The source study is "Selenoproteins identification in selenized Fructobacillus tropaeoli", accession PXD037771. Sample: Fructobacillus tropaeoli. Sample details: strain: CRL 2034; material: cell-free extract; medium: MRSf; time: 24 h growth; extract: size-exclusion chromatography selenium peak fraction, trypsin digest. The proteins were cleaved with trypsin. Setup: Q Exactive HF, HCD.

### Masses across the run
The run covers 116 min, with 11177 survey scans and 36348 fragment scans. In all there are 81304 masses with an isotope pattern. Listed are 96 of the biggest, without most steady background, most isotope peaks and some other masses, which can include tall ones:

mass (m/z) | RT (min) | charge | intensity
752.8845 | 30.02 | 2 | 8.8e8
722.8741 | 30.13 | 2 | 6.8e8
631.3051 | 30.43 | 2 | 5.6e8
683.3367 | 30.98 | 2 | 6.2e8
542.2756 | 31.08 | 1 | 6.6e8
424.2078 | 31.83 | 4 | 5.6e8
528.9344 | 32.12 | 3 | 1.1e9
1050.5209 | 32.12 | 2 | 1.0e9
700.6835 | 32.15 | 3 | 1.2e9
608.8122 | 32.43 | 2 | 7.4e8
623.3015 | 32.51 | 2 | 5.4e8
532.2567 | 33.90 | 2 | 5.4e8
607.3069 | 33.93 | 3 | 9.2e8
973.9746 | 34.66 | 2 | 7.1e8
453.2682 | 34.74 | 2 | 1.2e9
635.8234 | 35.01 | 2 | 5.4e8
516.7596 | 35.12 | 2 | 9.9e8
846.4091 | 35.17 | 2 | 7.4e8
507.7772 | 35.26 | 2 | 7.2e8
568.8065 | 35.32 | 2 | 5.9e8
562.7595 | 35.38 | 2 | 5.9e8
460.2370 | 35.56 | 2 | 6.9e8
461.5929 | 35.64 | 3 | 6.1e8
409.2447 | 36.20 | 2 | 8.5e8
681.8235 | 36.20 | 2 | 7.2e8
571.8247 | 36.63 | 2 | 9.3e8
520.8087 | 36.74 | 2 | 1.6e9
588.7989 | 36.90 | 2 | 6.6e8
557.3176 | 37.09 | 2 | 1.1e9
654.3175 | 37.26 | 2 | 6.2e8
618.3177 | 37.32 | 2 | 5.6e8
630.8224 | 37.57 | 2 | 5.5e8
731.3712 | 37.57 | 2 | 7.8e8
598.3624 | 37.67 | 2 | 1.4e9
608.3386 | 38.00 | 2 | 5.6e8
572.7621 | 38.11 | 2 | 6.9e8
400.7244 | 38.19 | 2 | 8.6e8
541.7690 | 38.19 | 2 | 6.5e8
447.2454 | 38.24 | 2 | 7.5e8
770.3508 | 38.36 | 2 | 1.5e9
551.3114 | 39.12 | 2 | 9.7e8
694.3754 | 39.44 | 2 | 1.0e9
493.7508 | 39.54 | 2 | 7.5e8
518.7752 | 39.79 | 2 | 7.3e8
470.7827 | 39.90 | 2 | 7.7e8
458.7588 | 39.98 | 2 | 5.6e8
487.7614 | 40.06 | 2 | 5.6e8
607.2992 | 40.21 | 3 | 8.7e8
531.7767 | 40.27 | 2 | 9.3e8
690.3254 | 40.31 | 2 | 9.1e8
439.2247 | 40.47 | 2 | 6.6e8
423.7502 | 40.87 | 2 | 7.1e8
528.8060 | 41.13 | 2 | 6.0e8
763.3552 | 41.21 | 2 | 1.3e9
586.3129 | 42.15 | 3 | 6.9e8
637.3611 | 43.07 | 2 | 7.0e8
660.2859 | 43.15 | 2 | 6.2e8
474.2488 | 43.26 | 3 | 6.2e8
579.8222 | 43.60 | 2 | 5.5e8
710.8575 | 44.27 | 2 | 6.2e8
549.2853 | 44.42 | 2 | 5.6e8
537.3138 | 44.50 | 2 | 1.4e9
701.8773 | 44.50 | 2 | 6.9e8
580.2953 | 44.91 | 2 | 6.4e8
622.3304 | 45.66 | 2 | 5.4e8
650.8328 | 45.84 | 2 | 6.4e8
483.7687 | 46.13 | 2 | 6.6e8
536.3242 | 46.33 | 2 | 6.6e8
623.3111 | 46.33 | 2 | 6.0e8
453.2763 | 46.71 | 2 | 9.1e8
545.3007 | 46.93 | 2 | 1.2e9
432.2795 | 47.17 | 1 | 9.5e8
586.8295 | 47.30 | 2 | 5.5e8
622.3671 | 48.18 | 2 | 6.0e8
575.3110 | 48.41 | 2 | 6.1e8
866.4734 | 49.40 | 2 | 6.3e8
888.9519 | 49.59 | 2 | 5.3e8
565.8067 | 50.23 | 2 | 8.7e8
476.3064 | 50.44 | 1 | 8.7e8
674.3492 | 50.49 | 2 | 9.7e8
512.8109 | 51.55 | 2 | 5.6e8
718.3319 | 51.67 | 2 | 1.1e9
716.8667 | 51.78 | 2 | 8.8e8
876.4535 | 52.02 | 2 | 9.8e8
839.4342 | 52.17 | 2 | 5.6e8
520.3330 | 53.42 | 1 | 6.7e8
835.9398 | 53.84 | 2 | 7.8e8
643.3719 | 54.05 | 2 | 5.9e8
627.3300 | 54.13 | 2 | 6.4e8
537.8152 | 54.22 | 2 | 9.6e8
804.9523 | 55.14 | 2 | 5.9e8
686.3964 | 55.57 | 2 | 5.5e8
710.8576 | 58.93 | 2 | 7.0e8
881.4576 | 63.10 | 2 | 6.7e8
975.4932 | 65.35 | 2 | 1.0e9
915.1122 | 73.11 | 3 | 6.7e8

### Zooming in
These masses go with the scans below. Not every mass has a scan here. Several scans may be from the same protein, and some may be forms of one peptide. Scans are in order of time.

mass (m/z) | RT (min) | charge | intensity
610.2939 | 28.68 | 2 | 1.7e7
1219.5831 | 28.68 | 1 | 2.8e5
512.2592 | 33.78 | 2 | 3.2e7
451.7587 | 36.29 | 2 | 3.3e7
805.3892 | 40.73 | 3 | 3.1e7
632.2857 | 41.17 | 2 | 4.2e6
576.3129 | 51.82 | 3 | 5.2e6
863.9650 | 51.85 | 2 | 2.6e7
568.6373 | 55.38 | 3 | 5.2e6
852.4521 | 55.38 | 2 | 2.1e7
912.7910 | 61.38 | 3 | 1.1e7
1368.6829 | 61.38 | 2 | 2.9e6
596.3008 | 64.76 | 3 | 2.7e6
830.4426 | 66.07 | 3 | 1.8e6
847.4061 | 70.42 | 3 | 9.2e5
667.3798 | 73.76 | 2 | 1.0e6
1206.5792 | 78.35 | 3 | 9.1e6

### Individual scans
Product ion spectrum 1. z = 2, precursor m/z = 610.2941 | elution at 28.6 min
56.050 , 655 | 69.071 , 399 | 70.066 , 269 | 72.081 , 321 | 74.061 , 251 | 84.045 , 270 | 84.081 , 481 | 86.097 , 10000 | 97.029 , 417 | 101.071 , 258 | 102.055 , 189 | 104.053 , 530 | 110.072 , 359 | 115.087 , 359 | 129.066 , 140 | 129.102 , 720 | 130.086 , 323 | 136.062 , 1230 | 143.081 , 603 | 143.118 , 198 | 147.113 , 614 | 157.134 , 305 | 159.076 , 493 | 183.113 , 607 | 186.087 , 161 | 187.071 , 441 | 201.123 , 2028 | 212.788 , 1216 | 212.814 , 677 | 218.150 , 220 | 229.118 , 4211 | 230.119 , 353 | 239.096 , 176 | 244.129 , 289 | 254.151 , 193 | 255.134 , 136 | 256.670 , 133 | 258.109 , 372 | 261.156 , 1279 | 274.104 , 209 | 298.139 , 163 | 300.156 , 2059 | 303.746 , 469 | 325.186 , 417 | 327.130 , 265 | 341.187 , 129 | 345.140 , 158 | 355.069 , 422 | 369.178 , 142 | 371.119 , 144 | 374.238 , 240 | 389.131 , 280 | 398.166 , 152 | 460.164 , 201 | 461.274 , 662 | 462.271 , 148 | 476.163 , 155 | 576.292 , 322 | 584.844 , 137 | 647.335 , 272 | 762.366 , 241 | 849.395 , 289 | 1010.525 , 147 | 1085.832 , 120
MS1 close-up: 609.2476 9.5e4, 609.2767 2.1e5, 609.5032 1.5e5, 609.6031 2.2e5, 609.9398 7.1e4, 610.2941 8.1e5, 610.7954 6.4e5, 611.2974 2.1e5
First choice: IDAASDADSINK (high, 99%)
Fragment annotation:
  84.08 imm. K-NH3
  86.10 imm. L/I
  115.09 internal AA-CO
  129.10 y1-H2O
  130.09 y1-NH3
  143.08 internal AA
  147.11 y1
  159.08 internal AS
  187.07 internal DA
  201.12 a2
  229.12 b2
  244.13 y2-NH3
  258.11 internal DAA
  261.16 y2
  274.10 internal ASD
  300.16 b3
  345.14 internal DAAS
  374.24 y3
  389.13 internal SDAD
  461.27 y4
  647.34 y6
  762.37 y7
  849.40 y8

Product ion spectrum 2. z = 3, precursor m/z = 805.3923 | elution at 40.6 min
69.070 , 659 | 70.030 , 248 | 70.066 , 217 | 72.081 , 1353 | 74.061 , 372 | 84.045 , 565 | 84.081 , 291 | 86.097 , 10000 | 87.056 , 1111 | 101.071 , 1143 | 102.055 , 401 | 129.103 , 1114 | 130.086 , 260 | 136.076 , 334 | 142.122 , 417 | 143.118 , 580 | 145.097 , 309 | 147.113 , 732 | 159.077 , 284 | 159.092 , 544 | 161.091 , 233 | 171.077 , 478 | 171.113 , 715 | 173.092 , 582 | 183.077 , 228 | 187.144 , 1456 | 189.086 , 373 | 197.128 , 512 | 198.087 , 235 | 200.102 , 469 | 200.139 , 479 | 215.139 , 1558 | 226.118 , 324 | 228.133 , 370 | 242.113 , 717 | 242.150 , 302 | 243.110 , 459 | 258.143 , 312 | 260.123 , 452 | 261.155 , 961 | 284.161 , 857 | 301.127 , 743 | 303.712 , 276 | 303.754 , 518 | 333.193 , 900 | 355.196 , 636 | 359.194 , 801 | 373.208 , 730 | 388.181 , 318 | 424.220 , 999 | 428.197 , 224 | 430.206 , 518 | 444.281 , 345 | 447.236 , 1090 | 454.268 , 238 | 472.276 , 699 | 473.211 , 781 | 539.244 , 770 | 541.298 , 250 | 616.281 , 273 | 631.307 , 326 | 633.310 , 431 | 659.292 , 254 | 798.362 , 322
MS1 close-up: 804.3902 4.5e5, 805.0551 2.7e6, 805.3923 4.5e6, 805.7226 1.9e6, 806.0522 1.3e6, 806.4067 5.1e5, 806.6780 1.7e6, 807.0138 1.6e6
First choice: ITSAVSNAEQNISTAQSTADYNK picked at isotope +1 (fairly high, 85%)
Fragment annotation:
  72.08 imm. V
  74.06 y1^2
  84.05 imm. E-H2O
  84.08 imm. K-NH3
  86.10 imm. L/I
  87.06 imm. N
  101.07 imm. Q
  102.06 imm. E
  129.10 y1-H2O
  130.09 y1-NH3
  136.08 imm. Y
  143.12 internal AV-CO
  145.10 internal TA-CO
  147.11 y1
  159.08 internal SA
  161.09 internal TS-CO
  171.08 internal TS-H2O
  171.11 internal AV
  173.09 internal TA
  187.14 a2
  189.09 internal TS
  197.13 b2-H2O
  200.10 internal AQ
  200.14 internal NI-CO
  215.14 b2
  228.13 internal NI
  242.11 internal TSA-H2O
  243.11 internal QN
  258.14 internal SAV
  260.12 internal TSA
  261.16 y2
  284.16 b3-H2O
  355.20 b4-H2O
  359.19 internal TSAV
  373.21 b4
  388.18 internal STAQ
  424.22 y3
  444.28 a5
  454.27 b5-H2O
  472.28 b5
  539.24 y4
  541.30 b6-H2O
  798.36 y7

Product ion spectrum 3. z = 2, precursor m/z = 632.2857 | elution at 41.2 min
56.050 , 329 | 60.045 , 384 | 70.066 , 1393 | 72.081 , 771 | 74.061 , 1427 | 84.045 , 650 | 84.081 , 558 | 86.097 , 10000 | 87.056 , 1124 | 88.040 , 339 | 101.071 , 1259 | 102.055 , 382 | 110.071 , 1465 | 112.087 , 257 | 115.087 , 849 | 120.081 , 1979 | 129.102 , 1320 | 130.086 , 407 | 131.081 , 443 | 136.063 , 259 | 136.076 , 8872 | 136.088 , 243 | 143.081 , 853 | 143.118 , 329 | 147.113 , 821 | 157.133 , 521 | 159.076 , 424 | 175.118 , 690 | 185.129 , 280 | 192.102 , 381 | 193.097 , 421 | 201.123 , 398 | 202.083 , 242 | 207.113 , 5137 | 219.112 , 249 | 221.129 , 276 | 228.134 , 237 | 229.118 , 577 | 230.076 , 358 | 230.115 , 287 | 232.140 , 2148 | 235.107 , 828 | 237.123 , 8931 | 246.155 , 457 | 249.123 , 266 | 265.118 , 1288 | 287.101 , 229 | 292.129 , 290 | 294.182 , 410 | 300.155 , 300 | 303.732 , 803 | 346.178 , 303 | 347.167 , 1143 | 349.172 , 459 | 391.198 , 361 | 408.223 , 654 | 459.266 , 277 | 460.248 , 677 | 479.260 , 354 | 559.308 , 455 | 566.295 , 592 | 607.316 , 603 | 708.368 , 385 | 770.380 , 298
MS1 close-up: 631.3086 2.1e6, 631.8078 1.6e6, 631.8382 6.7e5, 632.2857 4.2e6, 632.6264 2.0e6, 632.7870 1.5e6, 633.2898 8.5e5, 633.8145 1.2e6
First choice: TYNDGFSANFK (high, 99%)
Fragment annotation:
  60.05 imm. S
  74.06 a1
  84.08 imm. K-NH3
  87.06 imm. N
  88.04 imm. D
  120.08 imm. F
  129.10 y1-H2O
  130.09 y1-NH3
  136.08 imm. Y
  147.11 y1
  237.12 a2
  265.12 b2
  287.10 internal NDG
  292.13 internal GFS
  294.18 y2
  391.20 y3-NH3
  408.22 y3
  479.26 y4
  566.30 y5
  770.38 y7

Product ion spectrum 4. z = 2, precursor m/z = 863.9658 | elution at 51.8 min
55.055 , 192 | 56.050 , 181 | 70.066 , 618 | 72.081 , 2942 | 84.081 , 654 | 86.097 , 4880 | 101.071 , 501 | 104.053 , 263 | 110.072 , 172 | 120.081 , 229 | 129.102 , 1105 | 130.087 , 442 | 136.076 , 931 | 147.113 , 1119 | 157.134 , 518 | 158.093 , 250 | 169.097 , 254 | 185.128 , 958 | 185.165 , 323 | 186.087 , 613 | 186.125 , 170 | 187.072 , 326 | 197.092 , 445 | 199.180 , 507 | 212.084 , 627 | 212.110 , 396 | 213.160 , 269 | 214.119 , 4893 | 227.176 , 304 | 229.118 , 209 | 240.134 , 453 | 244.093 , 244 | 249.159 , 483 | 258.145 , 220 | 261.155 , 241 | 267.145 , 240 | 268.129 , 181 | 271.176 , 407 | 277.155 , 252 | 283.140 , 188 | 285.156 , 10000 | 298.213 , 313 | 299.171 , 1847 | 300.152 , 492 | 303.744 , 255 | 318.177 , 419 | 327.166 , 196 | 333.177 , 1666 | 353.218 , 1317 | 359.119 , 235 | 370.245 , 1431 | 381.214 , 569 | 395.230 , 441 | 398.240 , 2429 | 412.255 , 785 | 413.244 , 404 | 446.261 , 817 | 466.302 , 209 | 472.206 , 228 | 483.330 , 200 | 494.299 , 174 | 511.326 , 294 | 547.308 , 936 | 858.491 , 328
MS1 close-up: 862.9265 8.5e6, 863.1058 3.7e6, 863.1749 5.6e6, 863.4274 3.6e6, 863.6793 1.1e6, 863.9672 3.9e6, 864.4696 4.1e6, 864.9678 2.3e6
First choice: VNALIDQDPTLTIGEK (high, 99%)
Fragment annotation:
  70.07 imm. P
  72.08 imm. V
  84.08 imm. K-NH3
  86.10 imm. L/I
  101.07 imm. Q
  129.10 y1-H2O
  130.09 y1-NH3
  147.11 y1
  157.13 internal AL-CO
  158.09 internal NA-CO
  185.13 internal AL
  186.09 internal NA
  186.13 a2
  187.07 internal GE
  197.09 b2-NH3
  199.18 internal LI-CO
  214.12 b2
  227.18 internal LI
  229.12 internal ID
  244.09 internal DQ
  258.15 y2-H2O
  267.15 b3-H2O
  268.13 b3-NH3
  285.16 b3
  298.21 internal ALI
  299.17 internal NAL
  333.18 y3
  359.12 internal DQD
  370.25 a4
  381.21 b4-NH3
  398.24 b4
  412.26 internal NALI
  446.26 y4
  472.21 internal IDQD
  483.33 a5
  494.30 b5-NH3
  511.33 b5
  547.31 y5
  858.49 y8

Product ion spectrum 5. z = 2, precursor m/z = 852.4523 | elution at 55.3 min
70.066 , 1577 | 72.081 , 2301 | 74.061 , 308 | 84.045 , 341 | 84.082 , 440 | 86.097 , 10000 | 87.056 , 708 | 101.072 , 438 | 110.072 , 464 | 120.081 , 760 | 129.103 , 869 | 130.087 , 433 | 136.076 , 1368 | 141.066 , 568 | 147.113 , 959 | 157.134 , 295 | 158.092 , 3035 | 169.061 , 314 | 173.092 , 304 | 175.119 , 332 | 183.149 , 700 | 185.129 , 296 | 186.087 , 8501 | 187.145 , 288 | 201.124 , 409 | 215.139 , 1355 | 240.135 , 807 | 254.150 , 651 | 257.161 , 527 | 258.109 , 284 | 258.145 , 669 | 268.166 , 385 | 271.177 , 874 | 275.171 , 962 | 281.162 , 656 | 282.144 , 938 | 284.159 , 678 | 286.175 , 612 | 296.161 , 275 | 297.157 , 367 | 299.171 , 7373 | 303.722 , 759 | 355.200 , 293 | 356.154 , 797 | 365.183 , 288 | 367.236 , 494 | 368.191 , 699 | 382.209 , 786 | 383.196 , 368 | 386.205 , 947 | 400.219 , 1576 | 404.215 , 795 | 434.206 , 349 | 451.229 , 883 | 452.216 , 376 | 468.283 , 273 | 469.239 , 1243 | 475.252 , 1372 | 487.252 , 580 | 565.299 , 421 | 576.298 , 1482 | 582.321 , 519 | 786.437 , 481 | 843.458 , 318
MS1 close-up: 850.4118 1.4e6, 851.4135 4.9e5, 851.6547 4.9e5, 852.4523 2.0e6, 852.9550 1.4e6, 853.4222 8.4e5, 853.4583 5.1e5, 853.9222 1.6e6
First choice: NAITSLGGFGPITAEQK (high, 99%)
Fragment annotation:
  70.07 imm. P
  74.06 imm. T
  84.05 imm. E-H2O
  84.08 imm. K-NH3
  86.10 imm. L/I
  87.06 a1
  101.07 imm. Q
  120.08 imm. F
  129.10 y1-H2O
  130.09 y1-NH3
  147.11 y1
  157.13 internal AI-CO
  158.09 a2
  169.06 b2-NH3
  173.09 internal TA
  185.13 internal AI
  186.09 b2
  187.15 internal IT-CO
  201.12 internal SL
  215.14 internal IT
  257.16 y2-H2O
  258.11 internal EQ
  258.15 y2-NH3
  268.17 internal GPI
  271.18 a3
  275.17 y2
  281.16 b3-H2O
  282.14 b3-NH3
  286.18 internal AIT
  299.17 b3
  382.21 b4-H2O
  383.20 b4-NH3
  386.21 y3-H2O
  400.22 b4
  404.22 y3
  469.24 b5-H2O
  475.25 y4
  487.25 b5
  576.30 y5
  582.32 b6-H2O
  786.44 y7
  843.46 y8

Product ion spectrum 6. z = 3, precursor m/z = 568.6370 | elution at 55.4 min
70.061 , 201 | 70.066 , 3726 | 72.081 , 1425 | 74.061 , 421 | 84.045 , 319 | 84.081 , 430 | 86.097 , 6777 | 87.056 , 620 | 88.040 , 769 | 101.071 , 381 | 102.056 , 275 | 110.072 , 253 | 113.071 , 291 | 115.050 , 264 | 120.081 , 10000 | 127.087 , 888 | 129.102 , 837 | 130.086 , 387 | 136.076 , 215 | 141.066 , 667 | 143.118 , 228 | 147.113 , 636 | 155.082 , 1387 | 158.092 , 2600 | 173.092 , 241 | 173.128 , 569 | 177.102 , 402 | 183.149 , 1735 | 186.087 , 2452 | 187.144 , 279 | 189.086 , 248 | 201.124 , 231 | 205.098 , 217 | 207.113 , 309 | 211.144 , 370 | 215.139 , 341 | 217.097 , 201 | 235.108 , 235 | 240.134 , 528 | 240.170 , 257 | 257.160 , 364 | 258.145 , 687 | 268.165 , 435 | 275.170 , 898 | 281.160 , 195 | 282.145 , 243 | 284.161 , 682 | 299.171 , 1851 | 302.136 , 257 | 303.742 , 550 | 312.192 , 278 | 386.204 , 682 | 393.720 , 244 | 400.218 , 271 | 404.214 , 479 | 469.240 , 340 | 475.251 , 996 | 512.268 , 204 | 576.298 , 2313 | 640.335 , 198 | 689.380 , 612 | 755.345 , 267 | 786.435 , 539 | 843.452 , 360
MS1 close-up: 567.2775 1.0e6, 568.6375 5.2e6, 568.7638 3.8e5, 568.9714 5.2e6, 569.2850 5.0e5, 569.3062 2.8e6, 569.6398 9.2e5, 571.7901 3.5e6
Same neutral mass as scan 5, in a different charge state and at about the same time. Recurring here: that scan's b4, y1, y2, y3, y4, y5, y7 and y8.
First choice: NAITSLGGFGPITAEQK (high, 99%)
Fragment annotation:
  70.07 imm. P
  74.06 y1^2
  84.05 imm. E-H2O
  84.08 imm. K-NH3
  86.10 imm. L/I
  87.06 a1
  101.07 imm. Q
  102.06 imm. E
  115.05 internal GG
  120.08 imm. F
  127.09 internal GP-CO
  129.10 y1-H2O
  130.09 y1-NH3
  147.11 y1
  155.08 internal GP
  158.09 a2
  173.09 internal TA
  173.13 internal SL-CO
  177.10 internal GF-CO
  183.15 internal PI-CO
  186.09 b2
  187.14 internal IT-CO
  189.09 internal TS
  201.12 internal SL
  205.10 internal GF
  211.14 internal PI
  215.14 internal IT
  257.16 y2-H2O
  258.15 y2-NH3
  268.17 internal GPI
  275.17 y2
  281.16 b3-H2O
  282.15 b3-NH3
  299.17 b3
  302.14 internal TAE
  312.19 internal PIT
  386.20 y3-H2O
  393.72 y7^2
  400.22 b4
  404.21 y3
  469.24 b5-H2O
  475.25 y4
  512.27 internal PITAE
  576.30 y5
  640.34 b7-NH3
  689.38 y6
  786.44 y7
  843.45 y8

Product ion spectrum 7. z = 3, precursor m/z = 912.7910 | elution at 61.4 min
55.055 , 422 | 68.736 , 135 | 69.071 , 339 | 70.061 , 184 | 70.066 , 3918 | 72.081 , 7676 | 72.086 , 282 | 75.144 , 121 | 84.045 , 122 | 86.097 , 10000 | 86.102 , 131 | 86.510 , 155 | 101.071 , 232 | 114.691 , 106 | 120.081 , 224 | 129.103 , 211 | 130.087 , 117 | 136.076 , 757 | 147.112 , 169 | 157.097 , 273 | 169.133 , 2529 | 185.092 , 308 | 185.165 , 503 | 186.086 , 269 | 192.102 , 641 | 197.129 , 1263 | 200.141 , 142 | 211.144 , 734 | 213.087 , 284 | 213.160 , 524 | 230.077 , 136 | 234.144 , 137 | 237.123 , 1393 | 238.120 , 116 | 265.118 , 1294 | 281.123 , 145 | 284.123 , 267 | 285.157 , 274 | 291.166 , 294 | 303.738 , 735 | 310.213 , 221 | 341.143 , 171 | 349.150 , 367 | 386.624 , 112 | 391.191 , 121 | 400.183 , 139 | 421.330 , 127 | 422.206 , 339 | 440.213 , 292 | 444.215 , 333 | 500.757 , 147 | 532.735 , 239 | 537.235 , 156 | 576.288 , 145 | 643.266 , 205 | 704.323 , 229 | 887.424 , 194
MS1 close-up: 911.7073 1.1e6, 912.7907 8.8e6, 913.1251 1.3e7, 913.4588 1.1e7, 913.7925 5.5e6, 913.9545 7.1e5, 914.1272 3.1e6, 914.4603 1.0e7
First choice: YTPDAGVYGQVIVLPVPSNTQDMGSK (fairly high, 90%)
Fragment annotation:
  70.07 imm. P
  72.08 imm. V
  84.05 imm. Q-NH3
  86.10 imm. L/I
  101.07 imm. Q
  129.10 y1-H2O
  130.09 y1-NH3
  136.08 imm. Y
  147.11 y1
  157.10 internal GV
  169.13 internal PV-CO
  185.09 internal PS
  185.17 internal VI-CO
  186.09 internal GQ
  197.13 internal PV
  211.14 internal LP
  213.09 internal PD
  213.16 internal VI
  234.14 y2
  237.12 a2
  265.12 b2
  284.12 internal PDA
  285.16 internal GQV
  291.17 y3
  310.21 internal VLP
  341.14 internal PDAG
  349.15 internal YGQ
  400.18 internal PSNT
  422.21 y4
  440.21 internal PDAGV
  532.74 y10^2
  537.24 y5
  643.27 internal PSNTQD
  704.32 b7

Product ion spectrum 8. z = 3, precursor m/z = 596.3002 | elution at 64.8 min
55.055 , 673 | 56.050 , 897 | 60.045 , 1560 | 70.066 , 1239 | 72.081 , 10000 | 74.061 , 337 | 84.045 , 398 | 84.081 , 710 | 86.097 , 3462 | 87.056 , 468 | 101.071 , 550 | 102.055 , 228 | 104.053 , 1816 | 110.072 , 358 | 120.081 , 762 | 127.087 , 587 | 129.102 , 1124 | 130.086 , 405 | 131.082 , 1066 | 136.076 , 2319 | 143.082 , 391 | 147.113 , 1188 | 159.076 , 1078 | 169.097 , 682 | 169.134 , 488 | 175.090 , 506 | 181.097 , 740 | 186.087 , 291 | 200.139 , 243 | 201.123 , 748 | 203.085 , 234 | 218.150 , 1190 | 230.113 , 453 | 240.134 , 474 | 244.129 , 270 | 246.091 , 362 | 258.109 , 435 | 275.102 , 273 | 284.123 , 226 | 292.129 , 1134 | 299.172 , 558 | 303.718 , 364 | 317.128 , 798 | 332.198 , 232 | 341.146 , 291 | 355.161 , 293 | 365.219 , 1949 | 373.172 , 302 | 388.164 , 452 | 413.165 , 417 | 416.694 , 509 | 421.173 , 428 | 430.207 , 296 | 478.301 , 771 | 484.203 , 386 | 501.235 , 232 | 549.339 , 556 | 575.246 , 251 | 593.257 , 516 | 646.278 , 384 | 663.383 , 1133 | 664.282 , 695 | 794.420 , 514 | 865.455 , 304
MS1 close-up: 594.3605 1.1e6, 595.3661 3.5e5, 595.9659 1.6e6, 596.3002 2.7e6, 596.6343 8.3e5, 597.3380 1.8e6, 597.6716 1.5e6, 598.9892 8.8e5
First choice: YQETAAVSAAMNALFAK picked at isotope +1 (high, 99%)
Fragment annotation:
  60.05 imm. S
  72.08 imm. V
  74.06 y1^2
  84.05 imm. E-H2O
  84.08 imm. K-NH3
  86.10 imm. L/I
  87.06 imm. N
  101.07 imm. Q
  102.06 imm. E
  104.05 imm. M
  120.08 imm. F
  129.10 y1-H2O
  130.09 y1-NH3
  131.08 internal SA-CO
  136.08 imm. Y
  143.08 internal AA
  147.11 y1
  159.08 internal SA
  175.09 internal AM-CO
  186.09 internal NA
  200.14 y2-H2O
  201.12 y2-NH3
  203.09 internal AM
  218.15 y2
  230.11 internal SAA
  244.13 internal TAA
  246.09 internal MN
  258.11 internal QE
  275.10 b2-NH3
  292.13 b2
  299.17 internal NAL
  317.13 internal AMN
  332.20 y6^2
  365.22 y3
  373.17 internal ETAA
  388.16 internal AAMN
  421.17 b3
  478.30 y4
  549.34 y5
  575.25 b5-H2O
  593.26 b5
  646.28 b6-H2O
  663.38 y6
  794.42 y7
  865.46 y8

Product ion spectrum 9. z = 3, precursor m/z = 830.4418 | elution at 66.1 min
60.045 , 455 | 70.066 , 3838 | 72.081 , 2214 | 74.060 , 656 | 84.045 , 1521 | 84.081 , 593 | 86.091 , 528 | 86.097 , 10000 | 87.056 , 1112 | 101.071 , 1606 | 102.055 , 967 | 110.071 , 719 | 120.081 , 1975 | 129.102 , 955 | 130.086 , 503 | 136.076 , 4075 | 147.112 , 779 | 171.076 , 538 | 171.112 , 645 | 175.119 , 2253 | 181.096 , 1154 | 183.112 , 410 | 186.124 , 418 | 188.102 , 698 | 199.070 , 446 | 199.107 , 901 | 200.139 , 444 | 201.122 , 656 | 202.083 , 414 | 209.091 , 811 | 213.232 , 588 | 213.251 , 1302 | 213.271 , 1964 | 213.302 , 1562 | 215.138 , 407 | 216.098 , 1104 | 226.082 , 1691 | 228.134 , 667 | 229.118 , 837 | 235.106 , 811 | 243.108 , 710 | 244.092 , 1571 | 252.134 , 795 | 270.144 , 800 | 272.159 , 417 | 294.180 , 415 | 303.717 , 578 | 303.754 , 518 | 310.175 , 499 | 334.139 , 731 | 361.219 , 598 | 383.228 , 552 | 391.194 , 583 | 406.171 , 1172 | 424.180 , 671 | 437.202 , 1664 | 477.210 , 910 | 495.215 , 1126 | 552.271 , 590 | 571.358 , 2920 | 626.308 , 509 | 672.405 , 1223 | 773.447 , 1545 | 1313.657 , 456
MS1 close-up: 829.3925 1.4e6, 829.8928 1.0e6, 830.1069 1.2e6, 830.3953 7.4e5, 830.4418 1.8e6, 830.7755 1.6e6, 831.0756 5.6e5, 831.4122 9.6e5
First choice: ENPTALSLAYAASNQALTTPLSVR picked at isotope +1 (fairly high, 90%)
Fragment annotation:
  60.05 imm. S
  70.07 imm. P
  72.08 imm. V
  74.06 imm. T
  84.05 imm. E-H2O
  86.10 imm. L/I
  87.06 imm. N
  101.07 imm. Q
  102.06 a1
  136.08 imm. Y
  171.11 internal PT-CO
  175.12 y1
  181.10 internal PT-H2O
  183.11 internal LS-H2O
  199.11 internal PT
  201.12 internal LS
  202.08 internal SN
  215.14 internal LT
  216.10 a2
  226.08 b2-H2O
  235.11 internal AY
  243.11 internal NQ
  244.09 b2
  252.13 internal PTA-H2O
  270.14 internal PTA
  272.16 internal ALS
  361.22 y3
  383.23 internal PTAL
  424.18 b4-H2O
  495.22 b5-H2O
  571.36 y5
  626.31 b6
  672.41 y6
  773.45 y7

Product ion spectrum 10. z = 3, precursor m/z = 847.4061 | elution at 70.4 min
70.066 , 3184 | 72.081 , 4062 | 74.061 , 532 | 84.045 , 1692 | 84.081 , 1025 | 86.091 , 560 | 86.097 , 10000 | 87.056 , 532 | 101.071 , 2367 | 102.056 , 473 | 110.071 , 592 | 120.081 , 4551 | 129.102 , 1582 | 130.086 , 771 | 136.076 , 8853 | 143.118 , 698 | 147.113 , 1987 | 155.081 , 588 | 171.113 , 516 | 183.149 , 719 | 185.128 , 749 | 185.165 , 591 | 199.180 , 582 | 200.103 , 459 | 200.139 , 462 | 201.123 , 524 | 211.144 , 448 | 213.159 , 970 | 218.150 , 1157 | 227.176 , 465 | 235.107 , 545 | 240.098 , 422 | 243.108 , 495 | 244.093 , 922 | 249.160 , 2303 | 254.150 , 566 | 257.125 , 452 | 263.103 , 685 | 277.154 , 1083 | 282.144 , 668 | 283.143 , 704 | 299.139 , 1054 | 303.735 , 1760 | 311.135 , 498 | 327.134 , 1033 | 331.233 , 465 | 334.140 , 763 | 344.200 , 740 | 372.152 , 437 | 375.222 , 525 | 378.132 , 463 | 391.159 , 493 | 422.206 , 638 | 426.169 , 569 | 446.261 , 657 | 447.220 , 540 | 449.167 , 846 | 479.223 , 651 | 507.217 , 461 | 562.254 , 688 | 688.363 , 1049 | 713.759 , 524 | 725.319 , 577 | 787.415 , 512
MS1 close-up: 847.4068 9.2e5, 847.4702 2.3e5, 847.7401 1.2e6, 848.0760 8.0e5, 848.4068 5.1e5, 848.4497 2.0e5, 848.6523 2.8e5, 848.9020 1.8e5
First choice: YLDDFAIYYFDQQAVNQDLAK (fairly high, 90%)
Fragment annotation:
  72.08 imm. V
  74.06 y1^2
  84.05 imm. Q-NH3
  84.08 imm. K-NH3
  86.10 imm. L/I
  87.06 imm. N
  101.07 imm. Q
  120.08 imm. F
  129.10 y1-H2O
  130.09 y1-NH3
  136.08 imm. Y
  143.12 internal AV-CO
  147.11 y1
  171.11 internal AV
  185.13 internal AI
  200.10 internal QA
  200.14 y2-H2O
  201.12 y2-NH3
  218.15 y2
  235.11 internal DF-CO
  243.11 internal NQ
  244.09 internal DQ
  249.16 a2
  257.13 internal QQ
  263.10 internal DF
  277.15 b2
  299.14 internal YY-CO
  327.13 internal YY
  331.23 y3
  334.14 internal DFA
  372.15 internal DQQ
  378.13 internal DDF
  391.16 internal FDQ
  426.17 internal YFD
  446.26 y4
  449.17 internal DDFA
  507.22 b4
  688.36 y6
  725.32 b6
  787.42 y7

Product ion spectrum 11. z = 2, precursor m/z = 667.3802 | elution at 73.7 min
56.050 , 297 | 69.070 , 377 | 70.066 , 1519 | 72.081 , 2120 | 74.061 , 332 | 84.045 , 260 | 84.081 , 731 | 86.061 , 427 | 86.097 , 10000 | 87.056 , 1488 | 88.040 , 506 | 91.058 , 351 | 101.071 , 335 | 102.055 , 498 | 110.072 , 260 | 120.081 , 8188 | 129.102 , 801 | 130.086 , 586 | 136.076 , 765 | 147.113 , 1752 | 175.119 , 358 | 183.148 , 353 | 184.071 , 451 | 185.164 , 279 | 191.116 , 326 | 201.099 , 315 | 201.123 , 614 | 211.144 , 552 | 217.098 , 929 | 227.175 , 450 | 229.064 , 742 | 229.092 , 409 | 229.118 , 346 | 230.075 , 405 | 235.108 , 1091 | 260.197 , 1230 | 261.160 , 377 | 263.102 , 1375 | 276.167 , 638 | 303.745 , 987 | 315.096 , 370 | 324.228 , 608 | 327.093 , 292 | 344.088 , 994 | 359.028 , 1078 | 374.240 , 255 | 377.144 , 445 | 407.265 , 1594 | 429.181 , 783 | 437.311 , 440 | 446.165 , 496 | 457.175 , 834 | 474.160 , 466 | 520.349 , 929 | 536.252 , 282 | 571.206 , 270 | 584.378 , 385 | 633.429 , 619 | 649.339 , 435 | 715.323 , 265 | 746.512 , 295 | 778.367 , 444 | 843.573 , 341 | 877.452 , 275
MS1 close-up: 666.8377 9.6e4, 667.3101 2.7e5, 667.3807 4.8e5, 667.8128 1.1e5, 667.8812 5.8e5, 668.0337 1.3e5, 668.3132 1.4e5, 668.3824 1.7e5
First choice: FDNNPLLLFLK (high, 99%)
Fragment annotation:
  70.07 imm. P
  84.08 imm. K-NH3
  86.10 imm. L/I
  87.06 imm. N
  88.04 imm. D
  120.08 imm. F
  129.10 y1-H2O
  130.09 y1-NH3
  147.11 y1
  183.15 internal PL-CO
  201.10 internal NN-CO
  211.14 internal PL
  227.18 internal LL
  229.09 internal NN
  230.08 internal DN
  235.11 a2
  260.20 y2
  261.16 internal LF
  263.10 b2
  324.23 internal PLL
  377.14 b3
  407.27 y3
  437.31 internal PLLL
  474.16 b4-NH3
  520.35 y4
  584.38 internal PLLLF
  633.43 y5
  746.51 y6
  843.57 y7

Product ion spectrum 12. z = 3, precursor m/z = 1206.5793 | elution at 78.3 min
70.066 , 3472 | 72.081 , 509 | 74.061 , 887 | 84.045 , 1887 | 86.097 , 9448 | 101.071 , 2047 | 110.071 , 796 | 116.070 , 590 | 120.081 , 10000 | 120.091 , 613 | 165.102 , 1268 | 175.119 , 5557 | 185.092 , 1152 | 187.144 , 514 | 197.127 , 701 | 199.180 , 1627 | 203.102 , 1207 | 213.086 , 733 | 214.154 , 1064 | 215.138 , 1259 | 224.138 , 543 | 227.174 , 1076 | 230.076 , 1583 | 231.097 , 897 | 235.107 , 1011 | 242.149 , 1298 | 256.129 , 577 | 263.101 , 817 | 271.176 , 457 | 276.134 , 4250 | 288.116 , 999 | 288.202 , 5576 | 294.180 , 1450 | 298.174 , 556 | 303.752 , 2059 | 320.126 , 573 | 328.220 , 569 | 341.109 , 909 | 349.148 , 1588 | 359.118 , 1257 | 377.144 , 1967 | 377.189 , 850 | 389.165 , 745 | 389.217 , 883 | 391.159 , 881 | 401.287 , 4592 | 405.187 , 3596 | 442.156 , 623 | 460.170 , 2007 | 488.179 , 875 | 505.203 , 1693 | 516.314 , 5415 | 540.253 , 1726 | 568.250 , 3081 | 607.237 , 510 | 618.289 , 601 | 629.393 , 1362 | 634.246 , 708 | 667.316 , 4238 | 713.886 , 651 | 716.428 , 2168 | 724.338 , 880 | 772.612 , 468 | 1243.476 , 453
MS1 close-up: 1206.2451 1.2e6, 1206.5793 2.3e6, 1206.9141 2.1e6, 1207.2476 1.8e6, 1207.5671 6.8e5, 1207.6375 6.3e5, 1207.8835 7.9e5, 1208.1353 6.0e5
First choice: [Acetyl]-MTETM[Oxidation]TKTMTKQVHWNGHVQEEAMTILQAGK (very low, 15%); or [Acetyl]-MTETMTKTMTKQVHWNGHVQEEAM[Oxidation]TILQAGK (very low, 15%); or [Acetyl]-MTETMTKTM[Oxidation]TKQVHWNGHVQEEAMTILQAGK (very low, 10%)
Same sequence; the site is what is uncertain.
Fragment annotation (first sequence):
  72.08 imm. V
  74.06 y1^2
  84.05 imm. E-H2O
  86.10 imm. L/I
  101.07 imm. Q
  110.07 imm. H
  505.20 b4
  516.31 y5
  629.39 y6

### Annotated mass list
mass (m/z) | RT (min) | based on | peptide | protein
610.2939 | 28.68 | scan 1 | IDAASDADSINK | DUF1542 domain-containing protein (A0A3F3GW66)
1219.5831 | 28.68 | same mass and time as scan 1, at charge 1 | IDAASDADSINK | DUF1542 domain-containing protein (A0A3F3GW66)
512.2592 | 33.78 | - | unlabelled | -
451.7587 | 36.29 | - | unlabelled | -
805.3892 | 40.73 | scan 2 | ITSAVSNAEQNISTAQSTADYNK picked at isotope +1 | DUF1542 domain-containing protein (A0A3F3GW66)
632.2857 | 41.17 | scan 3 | TYNDGFSANFK | Uncharacterized membrane protein YfhO (YfhO) (A0ABM9MZM6)
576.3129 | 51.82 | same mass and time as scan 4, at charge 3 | VNALIDQDPTLTIGEK | DUF1542 domain-containing protein (A0A3F3GW66)
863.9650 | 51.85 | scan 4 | VNALIDQDPTLTIGEK | DUF1542 domain-containing protein (A0A3F3GW66)
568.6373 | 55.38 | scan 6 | NAITSLGGFGPITAEQK | DUF1542 domain-containing protein (A0A3F3GW66)
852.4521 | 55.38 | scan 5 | NAITSLGGFGPITAEQK | DUF1542 domain-containing protein (A0A3F3GW66)
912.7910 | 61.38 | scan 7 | YTPDAGVYGQVIVLPVPSNTQDMGSK | DUF1542 domain-containing protein (A0A3F3GW66)
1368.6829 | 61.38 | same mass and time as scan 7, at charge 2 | YTPDAGVYGQVIVLPVPSNTQDMGSK | DUF1542 domain-containing protein (A0A3F3GW66)
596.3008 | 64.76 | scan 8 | YQETAAVSAAMNALFAK picked at isotope +1 | DUF1542 domain-containing protein (A0A3F3GW66)
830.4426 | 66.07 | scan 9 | ENPTALSLAYAASNQALTTPLSVR picked at isotope +1 | Uncharacterized membrane protein YfhO (YfhO) (A0ABM9MZM6)
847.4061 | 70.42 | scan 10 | YLDDFAIYYFDQQAVNQDLAK | Uncharacterized membrane protein YfhO (YfhO) (A0ABM9MZM6)
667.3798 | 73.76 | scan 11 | FDNNPLLLFLK | Uncharacterized membrane protein YfhO (YfhO) (A0ABM9MZM6)
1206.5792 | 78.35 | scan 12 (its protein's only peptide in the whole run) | [Acetyl]-MTETM[Oxidation]TKTMTKQVHWNGHVQEEAMTILQAGK (only a guess) | tRNA A37 threonylcarbamoyladenosine synthetase subunit TsaC/SUA5/YrdC (TsaC) (A0ABN9Z1Q7), if the peptide is right (rests on one peptide)

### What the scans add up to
- Scans 1, 2, 4, 5, 6, 7 and 8: 6 peptides of DUF1542 domain-containing protein (FTRO_0010680, A0A3F3GW66). These scans cover residues 3-28, 70-86, 88-103, 110-132 and 187-215 of its 1015 residues.
- Scans 3, 9, 10 and 11: 4 peptides of Uncharacterized membrane protein YfhO (YfhO) (R53137_KAKDMLNK_01331, A0ABM9MZM6). These scans cover residues 271-281, 500-510, 595-618 and 746-766 of its 875 residues.